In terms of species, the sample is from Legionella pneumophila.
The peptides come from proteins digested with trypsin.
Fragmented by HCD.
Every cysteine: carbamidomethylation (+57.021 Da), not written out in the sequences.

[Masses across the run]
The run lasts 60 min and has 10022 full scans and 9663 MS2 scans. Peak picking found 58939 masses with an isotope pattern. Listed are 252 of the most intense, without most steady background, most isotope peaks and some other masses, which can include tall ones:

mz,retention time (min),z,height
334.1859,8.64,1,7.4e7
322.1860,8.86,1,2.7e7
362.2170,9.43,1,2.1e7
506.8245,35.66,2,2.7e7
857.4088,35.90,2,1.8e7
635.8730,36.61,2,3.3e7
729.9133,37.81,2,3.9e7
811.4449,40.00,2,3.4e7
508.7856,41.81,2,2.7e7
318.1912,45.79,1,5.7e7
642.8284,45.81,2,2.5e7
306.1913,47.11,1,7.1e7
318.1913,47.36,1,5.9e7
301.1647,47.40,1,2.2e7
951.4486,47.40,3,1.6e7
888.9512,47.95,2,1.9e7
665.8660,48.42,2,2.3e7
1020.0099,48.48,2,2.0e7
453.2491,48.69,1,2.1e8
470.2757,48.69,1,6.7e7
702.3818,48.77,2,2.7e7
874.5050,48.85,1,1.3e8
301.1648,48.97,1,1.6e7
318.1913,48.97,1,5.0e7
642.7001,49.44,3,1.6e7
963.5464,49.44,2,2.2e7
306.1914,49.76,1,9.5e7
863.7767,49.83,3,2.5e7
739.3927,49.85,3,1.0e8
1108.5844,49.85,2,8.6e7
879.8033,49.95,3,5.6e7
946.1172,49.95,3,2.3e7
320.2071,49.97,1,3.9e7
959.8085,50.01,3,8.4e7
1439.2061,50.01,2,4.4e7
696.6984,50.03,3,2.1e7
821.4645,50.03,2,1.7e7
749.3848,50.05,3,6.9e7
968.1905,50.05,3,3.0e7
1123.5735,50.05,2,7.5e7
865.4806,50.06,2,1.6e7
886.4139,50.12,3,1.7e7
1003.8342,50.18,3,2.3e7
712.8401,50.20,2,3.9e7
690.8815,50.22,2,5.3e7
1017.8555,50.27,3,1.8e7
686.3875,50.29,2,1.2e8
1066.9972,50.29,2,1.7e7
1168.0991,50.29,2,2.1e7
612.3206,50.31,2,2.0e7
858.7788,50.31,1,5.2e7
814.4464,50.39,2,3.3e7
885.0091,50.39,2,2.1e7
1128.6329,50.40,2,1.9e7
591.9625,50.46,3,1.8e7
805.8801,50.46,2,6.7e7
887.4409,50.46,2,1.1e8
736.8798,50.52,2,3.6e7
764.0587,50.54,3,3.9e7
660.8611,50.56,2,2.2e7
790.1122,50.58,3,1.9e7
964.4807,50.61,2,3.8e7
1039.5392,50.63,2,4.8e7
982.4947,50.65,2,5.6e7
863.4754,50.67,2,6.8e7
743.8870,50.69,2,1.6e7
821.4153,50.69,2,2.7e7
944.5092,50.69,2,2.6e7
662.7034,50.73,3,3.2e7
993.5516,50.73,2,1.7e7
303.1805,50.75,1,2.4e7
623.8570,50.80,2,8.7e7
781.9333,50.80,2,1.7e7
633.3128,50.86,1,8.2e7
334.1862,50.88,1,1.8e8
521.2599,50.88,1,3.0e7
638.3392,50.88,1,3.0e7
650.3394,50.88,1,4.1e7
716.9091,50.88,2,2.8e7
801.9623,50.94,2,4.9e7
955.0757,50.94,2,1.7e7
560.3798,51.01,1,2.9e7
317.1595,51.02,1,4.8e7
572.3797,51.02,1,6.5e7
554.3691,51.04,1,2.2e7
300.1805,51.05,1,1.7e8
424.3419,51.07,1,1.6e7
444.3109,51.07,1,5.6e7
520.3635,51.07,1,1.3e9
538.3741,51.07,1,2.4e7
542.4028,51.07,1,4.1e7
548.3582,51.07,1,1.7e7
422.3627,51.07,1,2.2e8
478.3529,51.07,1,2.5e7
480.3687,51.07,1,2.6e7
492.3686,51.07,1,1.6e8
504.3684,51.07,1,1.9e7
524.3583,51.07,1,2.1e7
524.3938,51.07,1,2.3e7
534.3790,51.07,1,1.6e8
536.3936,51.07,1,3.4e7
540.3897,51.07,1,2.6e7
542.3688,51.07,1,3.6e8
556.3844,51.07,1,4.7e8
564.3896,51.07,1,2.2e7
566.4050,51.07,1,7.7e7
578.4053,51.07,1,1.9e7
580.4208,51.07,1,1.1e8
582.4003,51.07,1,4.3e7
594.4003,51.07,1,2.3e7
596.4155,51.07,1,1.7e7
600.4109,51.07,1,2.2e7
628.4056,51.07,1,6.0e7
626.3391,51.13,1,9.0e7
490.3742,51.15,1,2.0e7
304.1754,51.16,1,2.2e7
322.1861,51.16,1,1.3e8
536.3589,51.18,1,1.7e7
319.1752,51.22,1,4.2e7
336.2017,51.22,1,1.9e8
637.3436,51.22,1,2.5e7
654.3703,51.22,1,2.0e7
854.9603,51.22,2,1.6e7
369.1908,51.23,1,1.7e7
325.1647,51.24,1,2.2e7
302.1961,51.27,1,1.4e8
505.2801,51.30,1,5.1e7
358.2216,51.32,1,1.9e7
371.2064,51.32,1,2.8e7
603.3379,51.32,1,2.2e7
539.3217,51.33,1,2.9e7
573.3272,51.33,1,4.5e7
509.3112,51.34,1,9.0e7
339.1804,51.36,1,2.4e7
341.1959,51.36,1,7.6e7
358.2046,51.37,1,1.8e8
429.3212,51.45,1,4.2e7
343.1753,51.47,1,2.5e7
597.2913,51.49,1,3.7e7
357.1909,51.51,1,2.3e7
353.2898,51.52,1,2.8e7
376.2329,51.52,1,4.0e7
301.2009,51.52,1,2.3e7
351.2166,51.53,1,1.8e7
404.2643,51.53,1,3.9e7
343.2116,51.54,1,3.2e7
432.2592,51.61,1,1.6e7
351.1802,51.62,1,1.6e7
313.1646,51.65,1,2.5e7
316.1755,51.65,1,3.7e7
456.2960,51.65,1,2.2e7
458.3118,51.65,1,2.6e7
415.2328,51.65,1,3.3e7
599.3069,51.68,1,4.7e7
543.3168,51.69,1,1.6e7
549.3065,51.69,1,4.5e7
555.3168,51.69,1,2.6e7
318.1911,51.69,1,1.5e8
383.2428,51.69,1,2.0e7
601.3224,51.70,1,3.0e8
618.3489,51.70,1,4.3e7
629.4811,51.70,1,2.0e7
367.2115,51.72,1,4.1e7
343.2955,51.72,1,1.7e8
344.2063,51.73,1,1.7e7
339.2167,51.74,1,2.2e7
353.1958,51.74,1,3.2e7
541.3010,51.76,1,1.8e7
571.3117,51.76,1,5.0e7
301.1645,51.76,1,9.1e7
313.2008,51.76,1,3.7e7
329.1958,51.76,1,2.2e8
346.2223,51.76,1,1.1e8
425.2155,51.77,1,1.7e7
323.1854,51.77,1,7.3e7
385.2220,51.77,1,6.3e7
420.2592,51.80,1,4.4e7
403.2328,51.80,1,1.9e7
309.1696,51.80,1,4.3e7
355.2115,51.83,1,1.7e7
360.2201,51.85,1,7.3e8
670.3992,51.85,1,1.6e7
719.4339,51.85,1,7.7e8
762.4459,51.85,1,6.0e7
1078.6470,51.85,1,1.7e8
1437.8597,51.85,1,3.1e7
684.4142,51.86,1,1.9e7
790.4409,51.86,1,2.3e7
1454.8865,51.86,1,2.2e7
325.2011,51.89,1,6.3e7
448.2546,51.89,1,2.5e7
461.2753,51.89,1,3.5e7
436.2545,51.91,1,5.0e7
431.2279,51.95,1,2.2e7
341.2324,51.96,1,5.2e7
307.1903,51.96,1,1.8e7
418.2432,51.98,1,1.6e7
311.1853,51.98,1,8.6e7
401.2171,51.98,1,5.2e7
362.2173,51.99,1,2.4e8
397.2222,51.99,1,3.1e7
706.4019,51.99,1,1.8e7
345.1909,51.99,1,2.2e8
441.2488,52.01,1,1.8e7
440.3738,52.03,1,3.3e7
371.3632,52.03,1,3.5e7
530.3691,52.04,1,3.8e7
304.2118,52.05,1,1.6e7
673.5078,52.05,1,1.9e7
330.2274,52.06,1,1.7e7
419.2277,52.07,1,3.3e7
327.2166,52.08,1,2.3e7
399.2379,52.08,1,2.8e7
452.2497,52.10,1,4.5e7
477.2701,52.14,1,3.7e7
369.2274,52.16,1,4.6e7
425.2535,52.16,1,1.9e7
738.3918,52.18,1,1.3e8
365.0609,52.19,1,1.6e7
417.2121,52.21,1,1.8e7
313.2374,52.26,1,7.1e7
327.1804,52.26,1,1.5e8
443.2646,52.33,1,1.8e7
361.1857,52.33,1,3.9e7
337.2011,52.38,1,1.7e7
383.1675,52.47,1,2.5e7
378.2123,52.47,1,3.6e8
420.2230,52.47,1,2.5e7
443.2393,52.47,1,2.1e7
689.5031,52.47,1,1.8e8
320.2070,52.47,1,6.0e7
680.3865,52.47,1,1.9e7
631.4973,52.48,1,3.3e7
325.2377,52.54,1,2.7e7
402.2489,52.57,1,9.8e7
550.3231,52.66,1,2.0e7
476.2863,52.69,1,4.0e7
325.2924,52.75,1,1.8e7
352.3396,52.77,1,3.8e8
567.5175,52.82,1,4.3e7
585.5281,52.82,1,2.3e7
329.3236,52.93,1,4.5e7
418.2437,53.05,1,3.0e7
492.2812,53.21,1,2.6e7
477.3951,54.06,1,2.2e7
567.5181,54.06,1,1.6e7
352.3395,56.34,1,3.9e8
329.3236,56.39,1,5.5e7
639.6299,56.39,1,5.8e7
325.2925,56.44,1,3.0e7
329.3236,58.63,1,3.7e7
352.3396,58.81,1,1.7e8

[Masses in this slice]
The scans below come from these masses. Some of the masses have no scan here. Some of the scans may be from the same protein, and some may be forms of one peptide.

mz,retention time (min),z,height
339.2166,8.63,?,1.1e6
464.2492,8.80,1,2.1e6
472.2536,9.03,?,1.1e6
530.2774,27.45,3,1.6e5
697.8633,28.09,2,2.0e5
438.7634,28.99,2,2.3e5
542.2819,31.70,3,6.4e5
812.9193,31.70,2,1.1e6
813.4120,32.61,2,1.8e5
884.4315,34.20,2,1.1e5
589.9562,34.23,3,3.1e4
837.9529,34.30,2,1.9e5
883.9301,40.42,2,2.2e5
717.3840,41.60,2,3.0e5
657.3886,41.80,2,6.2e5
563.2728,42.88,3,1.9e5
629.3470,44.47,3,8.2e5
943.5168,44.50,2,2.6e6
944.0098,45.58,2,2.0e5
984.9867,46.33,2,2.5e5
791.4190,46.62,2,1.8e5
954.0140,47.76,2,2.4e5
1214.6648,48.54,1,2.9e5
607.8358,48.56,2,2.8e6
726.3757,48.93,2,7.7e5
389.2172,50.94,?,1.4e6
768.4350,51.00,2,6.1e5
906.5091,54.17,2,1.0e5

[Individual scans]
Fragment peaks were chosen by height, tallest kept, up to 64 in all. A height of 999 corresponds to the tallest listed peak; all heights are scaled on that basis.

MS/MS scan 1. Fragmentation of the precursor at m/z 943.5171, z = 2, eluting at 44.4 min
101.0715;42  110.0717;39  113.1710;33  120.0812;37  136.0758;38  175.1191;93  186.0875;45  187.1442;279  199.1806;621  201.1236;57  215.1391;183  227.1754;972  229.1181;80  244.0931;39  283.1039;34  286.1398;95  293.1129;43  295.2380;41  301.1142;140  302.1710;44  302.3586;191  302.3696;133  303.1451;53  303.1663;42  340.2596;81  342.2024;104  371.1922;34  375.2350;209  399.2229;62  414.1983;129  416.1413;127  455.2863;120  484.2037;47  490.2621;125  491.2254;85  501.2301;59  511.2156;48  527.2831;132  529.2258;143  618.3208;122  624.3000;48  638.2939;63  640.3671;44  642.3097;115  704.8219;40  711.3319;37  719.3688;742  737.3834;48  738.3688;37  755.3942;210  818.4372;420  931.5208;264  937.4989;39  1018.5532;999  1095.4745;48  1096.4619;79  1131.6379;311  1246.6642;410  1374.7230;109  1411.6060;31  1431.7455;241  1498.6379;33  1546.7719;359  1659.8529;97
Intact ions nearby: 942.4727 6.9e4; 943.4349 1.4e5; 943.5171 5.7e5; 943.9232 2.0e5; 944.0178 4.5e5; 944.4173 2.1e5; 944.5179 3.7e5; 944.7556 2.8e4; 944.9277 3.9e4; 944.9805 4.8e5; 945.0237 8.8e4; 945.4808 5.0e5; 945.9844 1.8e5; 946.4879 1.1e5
ID: ILIDGQDISLVTQDSLR
Certainty: firm, 99%
Other contenders: -
Fragment assignments: 101.0715 [imm Q], 175.1191 [y1], 186.0875 [int GQ], 199.1806 [a2], 201.1236 [int IS], 227.1754 [b2], 229.1181 [int ID], 244.0931 [int QD], 286.1398 [int IDG], 301.1142 [int DGQ], 340.2596 [b3], 342.2024 [int LID], 375.2350 [y3], 399.2229 [int LIDG], 414.1983 [int IDGQ], 416.1413 [int DGQD], 455.2863 [b4], 490.2621 [y4], 618.3208 [y5], 640.3671 [b6], 719.3688 [y6], 737.3834 [b7-H2O], 738.3688 [b7-NH3], 755.3942 [b7], 818.4372 [y7], 931.5208 [y8], 937.4989 [b9-H2O], 1018.5532 [y9], 1131.6379 [y10], 1246.6642 [y11], 1374.7230 [y12], 1431.7455 [y13], 1546.7719 [y14], 1659.8529 [y15]

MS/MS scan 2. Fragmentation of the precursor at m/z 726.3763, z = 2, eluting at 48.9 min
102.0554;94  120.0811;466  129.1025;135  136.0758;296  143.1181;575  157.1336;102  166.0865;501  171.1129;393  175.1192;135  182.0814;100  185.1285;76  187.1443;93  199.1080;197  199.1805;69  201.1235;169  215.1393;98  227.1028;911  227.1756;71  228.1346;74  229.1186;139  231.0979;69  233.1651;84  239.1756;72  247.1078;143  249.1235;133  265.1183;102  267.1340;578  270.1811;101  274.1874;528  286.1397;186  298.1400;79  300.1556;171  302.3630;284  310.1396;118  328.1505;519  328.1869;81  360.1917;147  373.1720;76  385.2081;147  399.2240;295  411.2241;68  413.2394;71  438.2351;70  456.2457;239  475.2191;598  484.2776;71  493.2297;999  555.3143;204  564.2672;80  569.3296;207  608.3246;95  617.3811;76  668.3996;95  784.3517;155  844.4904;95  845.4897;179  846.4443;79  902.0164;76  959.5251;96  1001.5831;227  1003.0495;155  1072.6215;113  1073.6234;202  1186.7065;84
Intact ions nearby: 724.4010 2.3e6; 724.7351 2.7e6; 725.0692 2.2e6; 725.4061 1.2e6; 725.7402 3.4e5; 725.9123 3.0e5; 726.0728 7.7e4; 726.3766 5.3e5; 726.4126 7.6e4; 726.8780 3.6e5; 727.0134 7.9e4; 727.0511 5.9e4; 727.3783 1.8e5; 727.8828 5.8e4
ID: VAIDLGVYGAPETF
Certainty: good, 95%
Other contenders: -
Fragment assignments: 102.0554 [imm E], 120.0811 [imm F], 136.0758 [imm Y], 143.1181 [a2], 157.1336 [int AI-CO], 166.0865 [y1], 171.1129 [b2], 185.1285 [int AI], 199.1080 [int PE-CO], 201.1235 [int ID-CO], 227.1028 [int PE], 229.1186 [int ID], 231.0979 [int ET], 249.1235 [y2-H2O], 267.1340 [y2], 270.1811 [int LGV], 286.1397 [int DLG], 298.1400 [int APE], 300.1556 [int AID], 310.1396 [int PET-H2O], 328.1505 [int PET], 385.2081 [int DLGV], 399.2240 [b4], 413.2394 [int AIDL], 475.2191 [y4-H2O], 493.2297 [y4], 564.2672 [y5], 569.3296 [b6], 668.3996 [b7], 784.3517 [y7], 959.5251 [b10]

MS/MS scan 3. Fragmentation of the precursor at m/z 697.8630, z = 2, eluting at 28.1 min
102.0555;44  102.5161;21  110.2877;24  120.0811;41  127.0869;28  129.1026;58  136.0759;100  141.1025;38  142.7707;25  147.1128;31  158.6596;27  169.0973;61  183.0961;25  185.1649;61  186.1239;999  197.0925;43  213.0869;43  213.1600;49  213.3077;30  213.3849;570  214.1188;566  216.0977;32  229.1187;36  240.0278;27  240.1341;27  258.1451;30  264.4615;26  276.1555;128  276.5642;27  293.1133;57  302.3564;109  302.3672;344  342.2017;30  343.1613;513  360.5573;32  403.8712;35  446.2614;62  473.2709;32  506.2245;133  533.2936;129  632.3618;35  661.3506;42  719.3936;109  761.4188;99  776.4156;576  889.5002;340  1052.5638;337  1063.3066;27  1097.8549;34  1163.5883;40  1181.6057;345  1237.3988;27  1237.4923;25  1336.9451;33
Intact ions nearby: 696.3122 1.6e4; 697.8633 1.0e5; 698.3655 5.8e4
ID: NVEYIGSVSGIEK
Certainty: firm, 99%
Other contenders: -
Fragment assignments: 102.0555 [imm E], 129.1026 [y1-H2O], 136.0759 [imm Y], 147.1128 [y1], 186.1239 [a2], 197.0925 [b2-NH3], 214.1188 [b2], 229.1187 [int VE], 258.1451 [y2-H2O], 276.1555 [y2], 293.1133 [int EY], 343.1613 [b3], 446.2614 [y4], 506.2245 [b4], 533.2936 [y5], 632.3618 [y6], 719.3936 [y7], 776.4156 [y8], 889.5002 [y9], 1052.5638 [y10], 1163.5883 [y11-H2O], 1181.6057 [y11]

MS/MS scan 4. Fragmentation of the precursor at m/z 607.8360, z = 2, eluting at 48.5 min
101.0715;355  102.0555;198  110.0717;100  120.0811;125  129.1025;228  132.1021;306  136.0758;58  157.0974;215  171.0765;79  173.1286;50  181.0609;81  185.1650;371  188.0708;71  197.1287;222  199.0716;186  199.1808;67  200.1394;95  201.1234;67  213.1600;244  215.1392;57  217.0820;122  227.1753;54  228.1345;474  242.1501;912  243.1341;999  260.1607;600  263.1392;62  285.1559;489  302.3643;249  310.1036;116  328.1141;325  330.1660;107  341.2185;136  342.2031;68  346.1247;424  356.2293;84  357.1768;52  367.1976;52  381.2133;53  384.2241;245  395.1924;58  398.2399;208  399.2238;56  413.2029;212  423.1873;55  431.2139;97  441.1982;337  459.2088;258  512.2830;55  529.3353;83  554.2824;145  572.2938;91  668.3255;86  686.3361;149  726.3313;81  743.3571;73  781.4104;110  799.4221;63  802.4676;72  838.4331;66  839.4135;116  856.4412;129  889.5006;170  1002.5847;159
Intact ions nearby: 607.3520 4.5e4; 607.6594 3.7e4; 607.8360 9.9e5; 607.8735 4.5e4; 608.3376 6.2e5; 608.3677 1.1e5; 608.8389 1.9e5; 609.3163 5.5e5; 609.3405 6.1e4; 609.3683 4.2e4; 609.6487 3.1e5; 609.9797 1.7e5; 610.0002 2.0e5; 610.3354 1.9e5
ID: ESEIINLGVQL
Certainty: firm, 99%
Other contenders: -
Fragment assignments: 101.0715 [imm Q], 102.0555 [a1], 129.1025 [int GV-CO], 132.1021 [y1], 157.0974 [int GV], 199.0716 [b2-H2O], 199.1808 [int II-CO], 200.1394 [int IN-CO], 217.0820 [b2], 227.1753 [int II], 228.1345 [int IN], 242.1501 [y2-H2O], 243.1341 [y2-NH3], 260.1607 [y2], 285.1559 [int NLG], 328.1141 [b3-H2O], 330.1660 [int SEI], 341.2185 [y3-H2O], 342.2031 [y3-NH3], 346.1247 [b3], 384.2241 [int NLGV], 398.2399 [y4-H2O], 399.2238 [y4-NH3], 431.2139 [a4], 441.1982 [b4-H2O], 459.2088 [b4], 529.3353 [y5], 554.2824 [b5-H2O], 572.2938 [b5], 668.3255 [b6-H2O], 686.3361 [b6], 781.4104 [b7-H2O], 799.4221 [b7], 838.4331 [b8-H2O], 839.4135 [b8-NH3], 856.4412 [b8]

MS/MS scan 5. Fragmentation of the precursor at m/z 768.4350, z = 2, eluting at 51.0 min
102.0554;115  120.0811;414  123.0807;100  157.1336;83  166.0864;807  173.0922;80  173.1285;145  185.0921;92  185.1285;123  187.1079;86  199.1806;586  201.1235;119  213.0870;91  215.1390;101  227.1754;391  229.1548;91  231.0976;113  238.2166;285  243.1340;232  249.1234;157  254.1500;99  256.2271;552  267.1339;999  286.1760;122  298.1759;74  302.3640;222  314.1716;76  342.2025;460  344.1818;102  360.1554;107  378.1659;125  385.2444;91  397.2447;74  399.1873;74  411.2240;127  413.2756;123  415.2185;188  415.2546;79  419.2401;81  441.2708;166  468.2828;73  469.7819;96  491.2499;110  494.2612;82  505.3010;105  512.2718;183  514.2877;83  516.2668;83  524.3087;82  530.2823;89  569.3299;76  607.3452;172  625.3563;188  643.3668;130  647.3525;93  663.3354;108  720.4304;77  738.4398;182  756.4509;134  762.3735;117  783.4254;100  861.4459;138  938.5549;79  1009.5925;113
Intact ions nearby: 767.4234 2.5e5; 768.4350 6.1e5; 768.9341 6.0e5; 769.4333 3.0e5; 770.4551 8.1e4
ID: IIDVTTIVTALETF
Certainty: tentative, 50%
Other contenders: ILDVTTIVTALETF - tentative, 50%
I/L variants: identical fragment masses.
Fragment assignments for the first candidate: 102.0554 [imm E], 120.0811 [imm F], 157.1336 [int AL-CO], 166.0864 [y1], 173.0922 [int TA], 173.1285 [int VT-CO], 185.1285 [int AL], 199.1806 [a2], 201.1235 [int VT], 213.0870 [int ET-H2O], 215.1390 [int TI], 227.1754 [b2], 231.0976 [int ET], 243.1340 [int LE], 249.1234 [y2-H2O], 267.1339 [y2], 286.1760 [int TAL], 314.1716 [int ALE], 342.2025 [b3], 344.1818 [int LET], 378.1659 [y3-H2O], 385.2444 [int IVTA], 413.2756 [a4], 415.2185 [int TALE], 415.2546 [int VTTI], 441.2708 [b4], 491.2499 [y4-H2O], 524.3087 [b5-H2O], 625.3563 [b6-H2O], 643.3668 [b6], 663.3354 [y6-H2O], 738.4398 [b7-H2O], 756.4509 [b7], 938.5549 [b9-H2O], 1009.5925 [b10-H2O]

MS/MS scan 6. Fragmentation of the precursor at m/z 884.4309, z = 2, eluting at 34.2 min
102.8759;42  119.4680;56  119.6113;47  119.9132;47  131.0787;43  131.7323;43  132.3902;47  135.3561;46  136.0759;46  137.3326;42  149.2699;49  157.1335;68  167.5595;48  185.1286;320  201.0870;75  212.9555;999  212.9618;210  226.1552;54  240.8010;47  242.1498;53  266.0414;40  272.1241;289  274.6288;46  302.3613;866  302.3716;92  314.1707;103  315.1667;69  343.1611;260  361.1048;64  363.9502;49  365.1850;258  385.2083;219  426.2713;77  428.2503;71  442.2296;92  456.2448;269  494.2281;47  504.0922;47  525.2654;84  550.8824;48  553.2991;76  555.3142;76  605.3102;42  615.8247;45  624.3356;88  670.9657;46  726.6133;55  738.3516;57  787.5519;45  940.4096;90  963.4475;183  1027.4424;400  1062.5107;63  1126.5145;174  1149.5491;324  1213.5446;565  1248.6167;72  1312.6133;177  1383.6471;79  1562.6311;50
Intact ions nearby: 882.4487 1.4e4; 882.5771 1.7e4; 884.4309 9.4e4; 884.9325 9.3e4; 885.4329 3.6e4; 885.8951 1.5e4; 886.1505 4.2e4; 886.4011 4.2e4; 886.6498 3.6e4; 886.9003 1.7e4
ID: LAEAAVSVSDSMLEM[+15.9949]AK
Certainty: firm, 99%
Other contenders: -
Fragment assignments: 157.1335 [a2], 185.1286 [b2], 242.1498 [int AAV], 272.1241 [int AEA], 314.1707 [b3], 343.1611 [int AEAA], 365.1850 [y3], 385.2083 [b4], 428.2503 [a5], 456.2448 [b5], 494.2281 [y4], 555.3142 [b6], 624.3356 [b7-H2O], 738.3516 [y6], 940.4096 [y8], 963.4475 [y9-CH4SO], 1027.4424 [y9], 1062.5107 [y10-CH4SO], 1126.5145 [y10], 1149.5491 [y11-CH4SO], 1213.5446 [y11], 1248.6167 [y12-CH4SO], 1312.6133 [y12], 1383.6471 [y13]

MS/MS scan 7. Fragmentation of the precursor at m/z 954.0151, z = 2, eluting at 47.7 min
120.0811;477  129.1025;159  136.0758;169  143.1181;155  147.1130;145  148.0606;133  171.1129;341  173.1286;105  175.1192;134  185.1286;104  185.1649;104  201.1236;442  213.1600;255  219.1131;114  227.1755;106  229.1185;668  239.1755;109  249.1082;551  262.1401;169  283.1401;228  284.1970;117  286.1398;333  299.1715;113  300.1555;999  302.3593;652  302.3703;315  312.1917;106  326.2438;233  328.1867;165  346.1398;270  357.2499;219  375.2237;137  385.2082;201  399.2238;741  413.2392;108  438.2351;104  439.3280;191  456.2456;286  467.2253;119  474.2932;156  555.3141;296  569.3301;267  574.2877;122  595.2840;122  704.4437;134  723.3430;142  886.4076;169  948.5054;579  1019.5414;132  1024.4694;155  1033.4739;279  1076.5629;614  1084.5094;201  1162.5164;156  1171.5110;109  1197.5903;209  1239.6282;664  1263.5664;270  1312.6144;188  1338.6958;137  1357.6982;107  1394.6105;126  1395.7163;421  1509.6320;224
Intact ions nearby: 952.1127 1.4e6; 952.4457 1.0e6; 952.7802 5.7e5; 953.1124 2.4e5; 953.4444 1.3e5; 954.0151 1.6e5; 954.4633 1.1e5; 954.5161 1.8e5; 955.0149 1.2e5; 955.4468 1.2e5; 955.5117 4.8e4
Against scan 2, this peptide measures about 455.28 Da heavier. Shared peaks include scan 2's b2, b4 and b6. Shifted by that mass: scan 2's y4 to 948.5054 (y8 here), y5 to 1019.5414 (y9 here), y7 to 1239.6282 (y11 here).
ID: VAIDLGVYGAPETFVIDK
Certainty: firm, 99%
Other contenders: -
Fragment assignments: 120.0811 [imm F], 129.1025 [y1-H2O], 136.0758 [imm Y], 143.1181 [a2], 147.1130 [y1], 171.1129 [b2], 262.1401 [y2], 284.1970 [b3], 286.1398 [int DLG], 300.1555 [int AID], 328.1867 [int VID], 375.2237 [y3], 385.2082 [int DLGV], 399.2238 [b4], 413.2392 [int AIDL], 474.2932 [y4], 569.3301 [b6], 574.2877 [int PETFV], 948.5054 [y8], 1019.5414 [y9], 1076.5629 [y10], 1239.6282 [y11], 1338.6958 [y12], 1395.7163 [y13]

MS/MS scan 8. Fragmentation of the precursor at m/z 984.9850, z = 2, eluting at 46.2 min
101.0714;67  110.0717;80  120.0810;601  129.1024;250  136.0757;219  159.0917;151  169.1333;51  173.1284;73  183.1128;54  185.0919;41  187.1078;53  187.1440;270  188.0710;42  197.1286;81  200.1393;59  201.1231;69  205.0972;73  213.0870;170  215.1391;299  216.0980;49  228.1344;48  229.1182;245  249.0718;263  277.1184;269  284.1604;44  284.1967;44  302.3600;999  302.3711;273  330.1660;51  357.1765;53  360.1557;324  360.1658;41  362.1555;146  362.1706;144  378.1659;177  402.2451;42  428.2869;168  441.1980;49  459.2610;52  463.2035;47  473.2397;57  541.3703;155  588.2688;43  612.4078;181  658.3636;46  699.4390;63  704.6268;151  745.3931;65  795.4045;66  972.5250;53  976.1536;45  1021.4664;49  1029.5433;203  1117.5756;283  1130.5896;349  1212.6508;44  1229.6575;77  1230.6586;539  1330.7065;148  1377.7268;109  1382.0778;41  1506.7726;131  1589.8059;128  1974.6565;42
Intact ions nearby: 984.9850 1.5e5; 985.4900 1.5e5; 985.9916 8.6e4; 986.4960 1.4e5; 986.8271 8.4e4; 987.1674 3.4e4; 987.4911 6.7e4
ID: KLSVLASSSEDLFETIDD
Certainty: firm, 99%
Other contenders: -
Fragment assignments: 120.0810 [imm F], 249.0718 [y2], 284.1967 [int VLA], 330.1660 [int TID], 360.1557 [int FET-H2O], 362.1555 [y3], 378.1659 [int FET], 428.2869 [b4], 463.2035 [y4], 541.3703 [b5], 612.4078 [b6], 699.4390 [b7], 795.4045 [b15-H2O^2], 1117.5756 [b11], 1212.6508 [b12-H2O], 1230.6586 [b12], 1377.7268 [b13], 1506.7726 [b14], 1589.8059 [b15-H2O]

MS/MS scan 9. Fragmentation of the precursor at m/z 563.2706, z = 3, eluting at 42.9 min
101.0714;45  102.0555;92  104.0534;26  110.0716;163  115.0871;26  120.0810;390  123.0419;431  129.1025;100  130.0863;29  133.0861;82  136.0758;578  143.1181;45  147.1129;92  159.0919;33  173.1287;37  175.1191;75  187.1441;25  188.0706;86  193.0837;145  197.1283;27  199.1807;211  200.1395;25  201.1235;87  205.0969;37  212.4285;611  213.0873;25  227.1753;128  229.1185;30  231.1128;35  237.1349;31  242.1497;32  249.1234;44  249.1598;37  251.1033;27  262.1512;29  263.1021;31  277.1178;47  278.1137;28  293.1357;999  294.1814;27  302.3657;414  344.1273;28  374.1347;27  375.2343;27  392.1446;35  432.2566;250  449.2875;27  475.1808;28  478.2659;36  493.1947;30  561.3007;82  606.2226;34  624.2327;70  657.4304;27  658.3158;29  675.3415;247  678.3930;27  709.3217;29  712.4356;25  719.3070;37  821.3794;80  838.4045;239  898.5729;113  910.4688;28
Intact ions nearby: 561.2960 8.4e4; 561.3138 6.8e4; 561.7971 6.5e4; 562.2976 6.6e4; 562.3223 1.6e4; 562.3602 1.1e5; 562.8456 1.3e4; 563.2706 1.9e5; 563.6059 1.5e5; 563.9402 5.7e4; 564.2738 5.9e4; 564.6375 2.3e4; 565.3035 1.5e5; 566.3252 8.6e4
ID: MTEFDILYNEGISR
Certainty: firm, 99%
Other contenders: -
Fragment assignments: 102.0555 [imm E], 104.0534 [imm M], 120.0810 [imm F], 136.0758 [imm Y], 175.1191 [y1], 262.1512 [y2], 344.1273 [b3-H2O], 374.1347 [int EFD-H2O], 375.2343 [y3], 392.1446 [int EFD], 432.2566 [y4], 493.1947 [int TEFD], 561.3007 [y5], 606.2226 [b5-H2O], 624.2327 [b5], 658.3158 [y6-NH3], 675.3415 [y6], 719.3070 [b6-H2O], 821.3794 [y7-NH3], 838.4045 [y7]

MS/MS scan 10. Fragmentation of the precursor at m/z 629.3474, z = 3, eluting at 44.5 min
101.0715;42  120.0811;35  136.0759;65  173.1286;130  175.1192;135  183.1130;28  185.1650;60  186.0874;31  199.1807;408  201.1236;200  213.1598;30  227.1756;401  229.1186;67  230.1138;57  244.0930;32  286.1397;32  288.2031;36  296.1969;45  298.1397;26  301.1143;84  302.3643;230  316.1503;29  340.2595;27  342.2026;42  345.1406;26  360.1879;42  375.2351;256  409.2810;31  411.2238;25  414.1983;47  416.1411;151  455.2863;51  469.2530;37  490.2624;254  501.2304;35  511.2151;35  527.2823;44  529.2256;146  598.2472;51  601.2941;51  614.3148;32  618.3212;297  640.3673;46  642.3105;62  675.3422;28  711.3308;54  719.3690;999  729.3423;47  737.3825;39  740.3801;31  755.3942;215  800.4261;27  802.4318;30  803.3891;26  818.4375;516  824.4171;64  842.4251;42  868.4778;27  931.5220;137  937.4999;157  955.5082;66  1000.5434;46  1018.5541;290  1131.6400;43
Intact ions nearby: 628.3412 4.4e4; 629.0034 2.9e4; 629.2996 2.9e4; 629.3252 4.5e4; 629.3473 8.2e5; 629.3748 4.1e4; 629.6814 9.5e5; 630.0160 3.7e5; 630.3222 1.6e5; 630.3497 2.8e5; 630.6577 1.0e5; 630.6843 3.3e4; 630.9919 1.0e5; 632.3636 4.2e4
Same neutral mass as scan 1, in a different charge state and at about the same time. Recurring here: scan 1's y3, y4, y5, y6, y7, y8, y9 and y10.
ID: ILIDGQDISLVTQDSLR
Certainty: firm, 99%
Other contenders: -
Fragment assignments: 101.0715 [imm Q], 173.1286 [int IS-CO], 175.1192 [y1], 183.1130 [int IS-H2O], 185.1650 [int LV-CO], 186.0874 [int GQ], 199.1807 [a2], 201.1236 [int IS], 213.1598 [int LV], 227.1756 [b2], 229.1186 [int ID], 230.1138 [int TQ], 244.0930 [int QD], 286.1397 [int IDG], 288.2031 [y2], 298.1397 [int DIS-H2O], 301.1143 [int DGQ], 316.1503 [int DIS], 340.2595 [b3], 342.2026 [int LID], 345.1406 [int TQD], 360.1879 [y6^2], 375.2351 [y3], 414.1983 [int IDGQ], 416.1411 [int DGQD], 455.2863 [b4], 490.2624 [y4], 601.2941 [y5-NH3], 618.3212 [y5], 640.3673 [b6], 719.3690 [y6], 737.3825 [b7-H2O], 755.3942 [b7], 800.4261 [y7-H2O], 818.4375 [y7], 868.4778 [b8], 931.5220 [y8], 937.4999 [b9-H2O], 955.5082 [b9], 1000.5434 [y9-H2O], 1018.5541 [y9], 1131.6400 [y10]

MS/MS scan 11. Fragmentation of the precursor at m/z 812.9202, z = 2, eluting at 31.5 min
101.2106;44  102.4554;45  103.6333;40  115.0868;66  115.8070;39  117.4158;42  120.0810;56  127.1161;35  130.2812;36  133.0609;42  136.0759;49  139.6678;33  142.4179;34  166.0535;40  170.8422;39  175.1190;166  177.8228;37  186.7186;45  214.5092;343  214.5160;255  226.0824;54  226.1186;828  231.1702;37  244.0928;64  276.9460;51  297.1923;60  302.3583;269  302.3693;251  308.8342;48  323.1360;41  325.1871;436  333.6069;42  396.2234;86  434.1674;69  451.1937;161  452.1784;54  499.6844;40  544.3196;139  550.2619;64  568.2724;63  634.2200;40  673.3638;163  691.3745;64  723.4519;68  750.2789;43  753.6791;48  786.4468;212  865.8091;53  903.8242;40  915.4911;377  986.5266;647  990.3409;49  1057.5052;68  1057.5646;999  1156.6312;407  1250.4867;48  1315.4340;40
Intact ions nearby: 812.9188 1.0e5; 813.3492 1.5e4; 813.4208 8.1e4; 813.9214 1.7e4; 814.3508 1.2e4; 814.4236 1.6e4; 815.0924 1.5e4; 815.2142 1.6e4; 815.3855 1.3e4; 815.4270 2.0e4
ID: ENPQVAAELEQQIR
Certainty: firm, 99%
Other contenders: -
Fragment assignments: 175.1190 [y1], 226.0824 [b2-H2O], 226.1186 [int PQ], 244.0928 [b2], 323.1360 [b3-H2O], 325.1871 [int PQV], 396.2234 [int PQVA], 451.1937 [b4-H2O], 452.1784 [b4-NH3], 544.3196 [y4], 550.2619 [b5-H2O], 568.2724 [b5], 673.3638 [y5], 691.3745 [y12^2], 786.4468 [y6], 915.4911 [y7], 986.5266 [y8], 1057.5646 [y9], 1156.6312 [y10]

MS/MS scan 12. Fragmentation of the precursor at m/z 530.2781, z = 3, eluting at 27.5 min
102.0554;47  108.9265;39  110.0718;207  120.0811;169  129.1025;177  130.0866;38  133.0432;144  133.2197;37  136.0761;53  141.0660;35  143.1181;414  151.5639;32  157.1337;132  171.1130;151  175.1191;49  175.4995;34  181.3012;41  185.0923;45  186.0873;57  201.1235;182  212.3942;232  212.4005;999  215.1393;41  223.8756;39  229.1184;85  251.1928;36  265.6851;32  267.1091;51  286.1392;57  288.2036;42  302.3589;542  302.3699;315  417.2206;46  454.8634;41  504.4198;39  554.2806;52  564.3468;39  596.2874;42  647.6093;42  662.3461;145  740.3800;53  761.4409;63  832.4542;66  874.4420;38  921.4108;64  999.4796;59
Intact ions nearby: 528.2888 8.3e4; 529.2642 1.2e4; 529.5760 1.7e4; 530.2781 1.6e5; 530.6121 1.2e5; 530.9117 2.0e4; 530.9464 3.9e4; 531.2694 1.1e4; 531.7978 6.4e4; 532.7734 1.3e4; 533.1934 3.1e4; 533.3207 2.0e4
ID: no confident match

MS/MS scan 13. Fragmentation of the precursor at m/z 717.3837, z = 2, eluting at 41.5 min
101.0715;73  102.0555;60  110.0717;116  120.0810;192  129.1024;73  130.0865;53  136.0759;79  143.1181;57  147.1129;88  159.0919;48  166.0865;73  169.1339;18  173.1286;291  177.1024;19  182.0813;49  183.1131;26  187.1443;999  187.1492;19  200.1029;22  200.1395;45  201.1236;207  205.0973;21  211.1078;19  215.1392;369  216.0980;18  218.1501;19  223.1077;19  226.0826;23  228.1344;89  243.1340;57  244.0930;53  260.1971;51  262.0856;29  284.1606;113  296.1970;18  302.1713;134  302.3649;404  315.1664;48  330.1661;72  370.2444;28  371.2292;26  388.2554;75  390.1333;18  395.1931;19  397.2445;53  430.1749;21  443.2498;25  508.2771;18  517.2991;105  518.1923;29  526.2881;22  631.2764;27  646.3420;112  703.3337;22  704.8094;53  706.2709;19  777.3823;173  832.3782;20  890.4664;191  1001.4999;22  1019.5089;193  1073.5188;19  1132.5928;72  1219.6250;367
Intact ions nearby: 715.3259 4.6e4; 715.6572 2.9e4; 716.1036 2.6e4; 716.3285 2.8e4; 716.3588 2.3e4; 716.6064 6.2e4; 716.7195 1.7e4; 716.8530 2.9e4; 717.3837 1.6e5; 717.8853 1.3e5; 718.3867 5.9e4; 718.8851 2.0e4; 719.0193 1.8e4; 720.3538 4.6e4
ID: TISLELMEEQIK
Certainty: firm, 99%
Other contenders: -
Fragment assignments: 101.0715 [imm Q], 102.0555 [imm E], 129.1024 [y1-H2O], 130.0865 [y1-NH3], 147.1129 [y1], 173.1286 [int IS-CO], 183.1131 [int IS-H2O], 187.1443 [a2], 201.1236 [int IS], 215.1392 [b2], 243.1340 [int LE], 260.1971 [y2], 284.1606 [b3-H2O], 302.1713 [b3], 330.1661 [int SLE], 370.2444 [y3-H2O], 371.2292 [y3-NH3], 388.2554 [y3], 390.1333 [int MEE], 397.2445 [b4-H2O], 443.2498 [int ISLE], 517.2991 [y4], 518.1923 [int MEEQ], 526.2881 [b5-H2O], 646.3420 [y5], 777.3823 [y6], 890.4664 [y7], 1001.4999 [y8-H2O], 1019.5089 [y8], 1132.5928 [y9], 1219.6250 [y10]

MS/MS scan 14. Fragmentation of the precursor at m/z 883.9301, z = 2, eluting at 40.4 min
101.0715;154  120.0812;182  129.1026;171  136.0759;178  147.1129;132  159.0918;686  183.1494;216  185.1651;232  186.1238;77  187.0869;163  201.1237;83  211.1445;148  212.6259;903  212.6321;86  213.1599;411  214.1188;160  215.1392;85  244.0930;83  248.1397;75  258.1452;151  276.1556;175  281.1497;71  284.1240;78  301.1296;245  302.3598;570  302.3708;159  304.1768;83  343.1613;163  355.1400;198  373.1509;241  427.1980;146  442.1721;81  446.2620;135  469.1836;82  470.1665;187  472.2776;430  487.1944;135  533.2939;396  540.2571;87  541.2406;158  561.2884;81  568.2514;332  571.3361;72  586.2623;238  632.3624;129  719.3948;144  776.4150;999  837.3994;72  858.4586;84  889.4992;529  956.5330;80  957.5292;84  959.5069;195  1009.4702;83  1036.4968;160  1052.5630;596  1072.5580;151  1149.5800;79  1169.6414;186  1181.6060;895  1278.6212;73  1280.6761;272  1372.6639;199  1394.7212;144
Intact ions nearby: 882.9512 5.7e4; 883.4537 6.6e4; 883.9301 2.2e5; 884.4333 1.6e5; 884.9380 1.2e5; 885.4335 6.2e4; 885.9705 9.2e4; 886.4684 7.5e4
Against scan 3, this peptide measures about 372.13 Da heavier. The peaks in common include that scan's y4, y5, y6, y7, y8, y9, y10 and y11. Shifted by that mass: scan 3's b2 to 586.2623 (b5 here).
ID: EGWNVEYIGSVSGIEK
Certainty: good, 90%
Other contenders: -
Fragment assignments: 129.1026 [y1-H2O], 136.0759 [imm Y], 147.1129 [y1], 159.0918 [imm W], 186.1238 [int NV-CO], 214.1188 [int NV], 258.1452 [y2-H2O], 276.1556 [y2], 301.1296 [int WN], 343.1613 [int NVE], 355.1400 [b3-H2O], 373.1509 [b3], 446.2620 [y4], 469.1836 [b4-H2O], 470.1665 [b4-NH3], 487.1944 [b4], 533.2939 [y5], 568.2514 [b5-H2O], 586.2623 [b5], 632.3624 [y6], 719.3948 [y7], 776.4150 [y8], 889.4992 [y9], 1052.5630 [y10], 1181.6060 [y11], 1280.6761 [y12], 1394.7212 [y13]

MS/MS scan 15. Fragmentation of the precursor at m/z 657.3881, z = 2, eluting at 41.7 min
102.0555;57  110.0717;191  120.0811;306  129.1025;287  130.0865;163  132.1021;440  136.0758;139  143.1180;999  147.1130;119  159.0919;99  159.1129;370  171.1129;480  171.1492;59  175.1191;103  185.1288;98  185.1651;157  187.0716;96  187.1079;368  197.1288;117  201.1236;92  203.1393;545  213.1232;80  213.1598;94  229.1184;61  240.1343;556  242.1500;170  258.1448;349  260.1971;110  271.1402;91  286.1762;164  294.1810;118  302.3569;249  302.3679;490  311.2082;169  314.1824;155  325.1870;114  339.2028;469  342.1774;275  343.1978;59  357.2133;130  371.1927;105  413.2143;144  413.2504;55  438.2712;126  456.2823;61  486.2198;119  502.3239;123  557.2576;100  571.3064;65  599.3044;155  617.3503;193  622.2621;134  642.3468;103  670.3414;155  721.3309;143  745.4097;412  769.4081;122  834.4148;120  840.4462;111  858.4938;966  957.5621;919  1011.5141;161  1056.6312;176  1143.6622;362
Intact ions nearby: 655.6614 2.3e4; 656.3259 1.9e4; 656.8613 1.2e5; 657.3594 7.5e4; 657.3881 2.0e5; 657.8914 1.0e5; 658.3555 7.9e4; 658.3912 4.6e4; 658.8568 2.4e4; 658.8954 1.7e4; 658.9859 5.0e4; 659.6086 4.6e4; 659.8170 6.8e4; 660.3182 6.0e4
ID: GISVVIQDELLK
Certainty: firm, 99%
Other contenders: -
Fragment assignments: 102.0555 [imm E], 129.1025 [y1-H2O], 130.0865 [y1-NH3], 143.1180 [a2], 147.1130 [y1], 159.1129 [int SV-CO], 171.1129 [b2], 185.1651 [int VI-CO], 187.1079 [int SV], 201.1236 [int IS], 213.1598 [int VI], 240.1343 [b3-H2O], 242.1500 [int IQ], 258.1448 [b3], 260.1971 [y2], 286.1762 [int SVV], 339.2028 [b4-H2O], 357.2133 [b4], 438.2712 [b5-H2O], 456.2823 [b5], 486.2198 [int IQDE], 502.3239 [y4], 617.3503 [y5], 745.4097 [y6], 858.4938 [y7], 957.5621 [y8], 1056.6312 [y9], 1143.6622 [y10]

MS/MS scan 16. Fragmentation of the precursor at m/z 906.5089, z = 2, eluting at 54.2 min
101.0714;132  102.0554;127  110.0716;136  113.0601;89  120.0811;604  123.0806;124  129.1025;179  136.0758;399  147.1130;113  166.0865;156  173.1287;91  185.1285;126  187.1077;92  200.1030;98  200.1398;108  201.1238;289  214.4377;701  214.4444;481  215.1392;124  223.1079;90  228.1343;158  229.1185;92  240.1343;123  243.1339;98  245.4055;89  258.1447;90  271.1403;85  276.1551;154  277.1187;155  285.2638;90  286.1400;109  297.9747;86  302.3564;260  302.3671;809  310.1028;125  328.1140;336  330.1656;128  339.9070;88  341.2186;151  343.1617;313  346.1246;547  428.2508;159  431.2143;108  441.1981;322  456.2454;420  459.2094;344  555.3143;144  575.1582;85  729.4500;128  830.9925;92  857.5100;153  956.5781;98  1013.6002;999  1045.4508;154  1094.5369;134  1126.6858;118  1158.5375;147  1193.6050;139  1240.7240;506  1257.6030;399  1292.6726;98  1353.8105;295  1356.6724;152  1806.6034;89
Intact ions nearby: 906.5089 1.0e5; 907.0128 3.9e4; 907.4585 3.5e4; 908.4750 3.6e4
Against scan 4, this peptide measures about 597.35 Da heavier. The peaks in common include that scan's b3 and b4. Shifted by that mass: that scan's y1 to 729.4500 (y6 here), y2 to 857.5100 (y7 here), y5 to 1126.6858 (y10 here).
ID: ESEIINLGVQLNLIEK
Certainty: firm, 99%
Other contenders: -
Fragment assignments: 101.0714 [imm Q], 102.0554 [a1], 129.1025 [y1-H2O], 147.1130 [y1], 258.1447 [y2-H2O], 276.1551 [y2], 328.1140 [b3-H2O], 330.1656 [int SEI], 341.2186 [int IIN], 346.1246 [b3], 431.2143 [a4], 441.1981 [b4-H2O], 459.2094 [b4], 729.4500 [y6], 857.5100 [y7], 956.5781 [y8], 1013.6002 [y9], 1126.6858 [y10], 1240.7240 [y11], 1353.8105 [y12]

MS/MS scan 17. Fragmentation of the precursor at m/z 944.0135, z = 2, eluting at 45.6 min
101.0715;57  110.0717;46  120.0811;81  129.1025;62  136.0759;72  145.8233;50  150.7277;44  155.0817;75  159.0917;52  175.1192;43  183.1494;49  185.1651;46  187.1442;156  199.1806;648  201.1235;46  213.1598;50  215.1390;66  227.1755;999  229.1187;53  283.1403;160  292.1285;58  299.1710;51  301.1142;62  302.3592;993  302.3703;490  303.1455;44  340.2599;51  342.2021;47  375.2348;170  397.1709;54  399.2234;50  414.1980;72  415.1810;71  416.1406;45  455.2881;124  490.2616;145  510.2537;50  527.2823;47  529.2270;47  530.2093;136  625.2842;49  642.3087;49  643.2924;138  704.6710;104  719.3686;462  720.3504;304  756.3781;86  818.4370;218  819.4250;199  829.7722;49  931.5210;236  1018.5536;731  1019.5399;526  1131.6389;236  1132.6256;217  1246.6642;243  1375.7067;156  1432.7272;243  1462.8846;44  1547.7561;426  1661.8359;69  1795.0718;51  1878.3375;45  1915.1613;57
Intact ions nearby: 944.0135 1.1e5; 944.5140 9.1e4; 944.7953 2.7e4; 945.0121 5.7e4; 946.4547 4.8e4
Relative to scan 10, the neutral mass is about 0.99 Da heavier. Shared peaks include scan 10's y1, y3, y4, y6, y7, y8, y9 and y10. Shifted by that mass: that scan's b7 to 756.3781.
ID: ILIDGQ[+0.9840]DISLVTQDSLR
Certainty: firm, 99%
Other contenders: -
Fragment assignments: 101.0715 [imm Q], 175.1192 [y1], 185.1651 [int LV-CO], 199.1806 [a2], 201.1235 [int IS], 213.1598 [int LV], 227.1755 [b2], 229.1187 [int ID], 340.2599 [b3], 342.2021 [int LID], 375.2348 [y3], 399.2234 [int LIDG], 415.1810 [int IDGQ[+0.9840]], 455.2881 [b4], 490.2616 [y4], 719.3686 [y6], 756.3781 [b7], 818.4370 [y7], 931.5210 [y8], 1018.5536 [y9], 1131.6389 [y10], 1246.6642 [y11], 1375.7067 [y12], 1432.7272 [y13], 1547.7561 [y14]

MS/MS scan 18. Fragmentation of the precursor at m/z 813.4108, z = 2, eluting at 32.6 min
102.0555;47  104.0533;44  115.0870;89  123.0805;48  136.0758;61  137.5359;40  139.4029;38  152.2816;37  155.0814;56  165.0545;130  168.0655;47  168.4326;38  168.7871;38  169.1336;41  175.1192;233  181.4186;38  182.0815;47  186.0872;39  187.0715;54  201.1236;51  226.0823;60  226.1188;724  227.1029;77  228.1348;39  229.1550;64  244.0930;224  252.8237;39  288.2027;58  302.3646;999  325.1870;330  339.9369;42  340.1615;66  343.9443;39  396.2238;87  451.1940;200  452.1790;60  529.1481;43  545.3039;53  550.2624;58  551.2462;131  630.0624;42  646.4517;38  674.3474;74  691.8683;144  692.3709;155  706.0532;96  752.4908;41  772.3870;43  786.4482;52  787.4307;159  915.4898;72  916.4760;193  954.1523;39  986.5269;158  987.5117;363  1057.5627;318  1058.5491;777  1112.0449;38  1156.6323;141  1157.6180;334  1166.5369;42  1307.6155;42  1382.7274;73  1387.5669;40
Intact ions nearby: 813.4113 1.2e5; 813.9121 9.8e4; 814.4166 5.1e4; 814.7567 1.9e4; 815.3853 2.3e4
Compared with scan 11, this peptide measures about 0.98 Da heavier. Shared peaks include scan 11's b2 and y1. Moved by the same mass: that scan's y4 to 545.3039, y5 to 674.3474, y6 to 787.4307, y7 to 916.4760, y8 to 987.5117.
ID: ENPQVAAELEQQ[+0.9840]IR
Certainty: tentative, 60%
Other contenders: ENPQVAAELEQ[+0.9840]QIR - tentative, 40%
These differ only in where the modification sits.
Fragment assignments for the first candidate: 102.0555 [a1], 175.1192 [y1], 226.0823 [b2-H2O], 226.1188 [int PQ], 228.1348 [int QV], 244.0930 [b2], 288.2027 [y2], 325.1870 [int PQV], 340.1615 [int NPQ], 396.2238 [int PQVA], 451.1940 [b4-H2O], 452.1790 [b4-NH3], 545.3039 [y4], 550.2624 [b5-H2O], 551.2462 [b5-NH3], 674.3474 [y5], 691.8683 [y12^2], 692.3709 [y12^2 13C], 787.4307 [y6], 916.4760 [y7], 987.5117 [y8], 1058.5491 [y9], 1157.6180 [y10], 1382.7274 [y12]

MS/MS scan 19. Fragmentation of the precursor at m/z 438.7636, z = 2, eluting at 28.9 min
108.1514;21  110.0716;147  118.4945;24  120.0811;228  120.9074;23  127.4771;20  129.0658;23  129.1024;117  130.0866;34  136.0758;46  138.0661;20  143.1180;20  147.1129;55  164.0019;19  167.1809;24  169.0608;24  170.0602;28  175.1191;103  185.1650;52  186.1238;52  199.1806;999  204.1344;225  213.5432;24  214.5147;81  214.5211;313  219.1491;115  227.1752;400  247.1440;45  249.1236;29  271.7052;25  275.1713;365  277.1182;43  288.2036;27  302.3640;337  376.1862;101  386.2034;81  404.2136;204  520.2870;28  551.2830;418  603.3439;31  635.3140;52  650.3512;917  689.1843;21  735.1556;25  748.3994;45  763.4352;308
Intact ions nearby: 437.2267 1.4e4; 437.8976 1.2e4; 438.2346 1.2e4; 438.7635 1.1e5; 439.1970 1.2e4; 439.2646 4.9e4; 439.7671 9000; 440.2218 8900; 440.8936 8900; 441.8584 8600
ID: ILVFEAGK
Certainty: firm, 99%
Other contenders: -
Fragment assignments: 120.0811 [imm F], 129.0658 [int AG], 129.1024 [y1-H2O], 130.0866 [y1-NH3], 147.1129 [y1], 186.1238 [y2-H2O], 199.1806 [a2], 204.1344 [y2], 219.1491 [int VF-CO], 227.1752 [b2], 247.1440 [int VF], 249.1236 [int FE-CO], 275.1713 [y3], 277.1182 [int FE], 376.1862 [int VFE], 386.2034 [y4-H2O], 404.2136 [y4], 551.2830 [y5], 650.3512 [y6], 763.4352 [y7]

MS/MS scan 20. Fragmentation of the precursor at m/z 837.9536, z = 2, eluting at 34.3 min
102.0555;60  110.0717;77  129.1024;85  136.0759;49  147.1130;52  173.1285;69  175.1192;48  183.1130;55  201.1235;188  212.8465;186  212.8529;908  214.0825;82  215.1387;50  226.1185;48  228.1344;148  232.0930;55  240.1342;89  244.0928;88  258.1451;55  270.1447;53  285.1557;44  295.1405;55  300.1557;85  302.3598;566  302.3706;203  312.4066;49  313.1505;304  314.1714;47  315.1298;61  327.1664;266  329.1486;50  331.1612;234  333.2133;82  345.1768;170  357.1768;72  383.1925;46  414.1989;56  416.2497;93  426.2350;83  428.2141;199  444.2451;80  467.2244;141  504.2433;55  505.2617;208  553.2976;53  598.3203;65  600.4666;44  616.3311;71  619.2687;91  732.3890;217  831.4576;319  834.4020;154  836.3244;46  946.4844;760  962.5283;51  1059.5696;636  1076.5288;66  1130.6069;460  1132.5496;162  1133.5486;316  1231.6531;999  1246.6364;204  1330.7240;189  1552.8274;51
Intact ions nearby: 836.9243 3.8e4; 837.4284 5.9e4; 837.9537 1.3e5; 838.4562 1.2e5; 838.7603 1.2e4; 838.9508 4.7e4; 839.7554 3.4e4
ID: ISGSVTAIDVNLGDSVK
Certainty: firm, 99%
Other contenders: -
Fragment assignments: 129.1024 [y1-H2O], 147.1130 [y1], 173.1285 [a2], 183.1130 [b2-H2O], 201.1235 [b2], 214.0825 [int SGS-H2O], 232.0930 [int SGS], 240.1342 [b3-H2O], 258.1451 [b3], 285.1557 [int NLG], 300.1557 [int AID], 327.1664 [b4-H2O], 329.1486 [int DVN], 331.1612 [int SGSV], 333.2133 [y3], 345.1768 [b4], 416.2497 [a5], 426.2350 [b5-H2O], 444.2451 [b5], 505.2617 [y5], 598.3203 [b7-H2O], 616.3311 [b7], 732.3890 [y7], 831.4576 [y8], 946.4844 [y9], 1059.5696 [y10], 1130.6069 [y11], 1231.6531 [y12], 1330.7240 [y13]
Probably mixed in: INEALGEITLDEEAR/2 at m/z 836.92, with 175.1192 [y1], 228.1344 [b2], 357.1768 [b3], 428.2141 [b4], 504.2433 [y4], 619.2687 [y5], 1132.5496 [y10]

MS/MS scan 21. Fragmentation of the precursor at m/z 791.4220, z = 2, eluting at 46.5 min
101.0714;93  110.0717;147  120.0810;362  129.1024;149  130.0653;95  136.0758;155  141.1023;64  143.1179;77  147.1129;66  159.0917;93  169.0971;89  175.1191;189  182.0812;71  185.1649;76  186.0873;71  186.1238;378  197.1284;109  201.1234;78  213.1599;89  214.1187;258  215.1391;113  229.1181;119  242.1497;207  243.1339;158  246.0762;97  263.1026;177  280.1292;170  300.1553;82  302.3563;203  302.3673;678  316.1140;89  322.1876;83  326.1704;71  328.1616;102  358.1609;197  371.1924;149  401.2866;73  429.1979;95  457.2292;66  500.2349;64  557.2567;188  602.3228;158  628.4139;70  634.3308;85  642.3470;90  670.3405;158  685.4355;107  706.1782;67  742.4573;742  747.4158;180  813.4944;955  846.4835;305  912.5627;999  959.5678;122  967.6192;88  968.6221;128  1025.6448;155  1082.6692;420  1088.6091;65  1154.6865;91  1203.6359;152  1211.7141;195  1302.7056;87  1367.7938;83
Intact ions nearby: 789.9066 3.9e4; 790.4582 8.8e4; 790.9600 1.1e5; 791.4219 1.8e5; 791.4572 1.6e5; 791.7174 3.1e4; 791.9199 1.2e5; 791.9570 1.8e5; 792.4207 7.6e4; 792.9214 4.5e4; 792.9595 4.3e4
ID: none found

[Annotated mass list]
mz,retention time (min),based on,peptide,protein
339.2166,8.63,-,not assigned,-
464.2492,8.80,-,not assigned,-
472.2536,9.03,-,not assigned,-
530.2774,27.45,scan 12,not assigned,-
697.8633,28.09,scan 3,NVEYIGSVSGIEK,murG
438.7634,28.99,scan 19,ILVFEAGK,ABC transporter ATP-binding protein (A0AAN5T0K1)
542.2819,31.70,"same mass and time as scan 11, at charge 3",ENPQVAAELEQQIR,recA
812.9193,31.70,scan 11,ENPQVAAELEQQIR,recA
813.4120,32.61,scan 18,ENPQVAAELEQQ[+0.9840]IR (site uncertain),recA
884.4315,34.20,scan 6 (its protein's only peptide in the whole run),LAEAAVSVSDSMLEM[+15.9949]AK,dotD (rests on one peptide)
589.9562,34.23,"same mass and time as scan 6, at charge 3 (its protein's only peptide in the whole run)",LAEAAVSVSDSMLEM[+15.9949]AK,dotD (rests on one peptide)
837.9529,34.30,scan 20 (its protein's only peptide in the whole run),ISGSVTAIDVNLGDSVK,Efflux RND transporter periplasmic adaptor subunit (A0AAP3HD59) (rests on one peptide)
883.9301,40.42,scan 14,EGWNVEYIGSVSGIEK,murG
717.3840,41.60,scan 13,TISLELMEEQIK,Lpg1751 family Dot/Icm T4SS effector (A0AAN5PY42)
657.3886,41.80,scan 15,GISVVIQDELLK,murG
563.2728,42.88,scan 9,MTEFDILYNEGISR,recA
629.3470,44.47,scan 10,ILIDGQDISLVTQDSLR,ABC transporter ATP-binding protein (A0AAN5T0K1)
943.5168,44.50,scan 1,ILIDGQDISLVTQDSLR,ABC transporter ATP-binding protein (A0AAN5T0K1)
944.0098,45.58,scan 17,ILIDGQ[+0.9840]DISLVTQDSLR,ABC transporter ATP-binding protein (A0AAN5T0K1)
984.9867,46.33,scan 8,KLSVLASSSEDLFETIDD,recA
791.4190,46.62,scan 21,not assigned,-
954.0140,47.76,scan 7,VAIDLGVYGAPETFVIDK,DsbE family thiol:disulfide interchange protein (A0A2S6F1T8)
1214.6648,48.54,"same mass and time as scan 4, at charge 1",ESEIINLGVQL,recA
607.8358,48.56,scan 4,ESEIINLGVQL,recA
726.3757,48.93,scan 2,VAIDLGVYGAPETF,DsbE family thiol:disulfide interchange protein (A0A2S6F1T8)
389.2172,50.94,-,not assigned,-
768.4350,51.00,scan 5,IIDVTTIVTALETF (I or L uncertain),Lpg1751 family Dot/Icm T4SS effector (A0AAN5PY42)
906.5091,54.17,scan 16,ESEIINLGVQLNLIEK,recA

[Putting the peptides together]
- Scans 1, 10, 17 and 19: 2 peptides of ABC transporter ATP-binding protein (JBJ86_02285, A0AAN5T0K1). These scans cover residues 413-429 and 560-567 of its 608 residues.
- Scans 2 and 7: 2 peptides of DsbE family thiol:disulfide interchange protein (C3928_05010, A0A2S6F1T8). These scans cover residues 129-146 of its 177 residues.
- Scans 3, 14 and 15: 3 peptides of UDP-N-acetylglucosamine--N-acetylmuramyl-(pentapeptide) pyrophosphoryl-undecaprenol N-acetylglucosamine transferase (murG, Q5ZXC4). These scans cover residues 29-44 and 302-313 of its 363 residues.
- Scans 4, 8, 9, 11, 16 and 18: 5 peptides of Protein RecA (recA, Q5ZUJ7). These scans cover residues 257-286, 311-324 and 331-348 of its 348 residues.
- Scans 5 and 13: 2 peptides of Lpg1751 family Dot/Icm T4SS effector (JBK99_00925, A0AAN5PY42). These scans cover residues 168-181 and 273-284 of its 437 residues.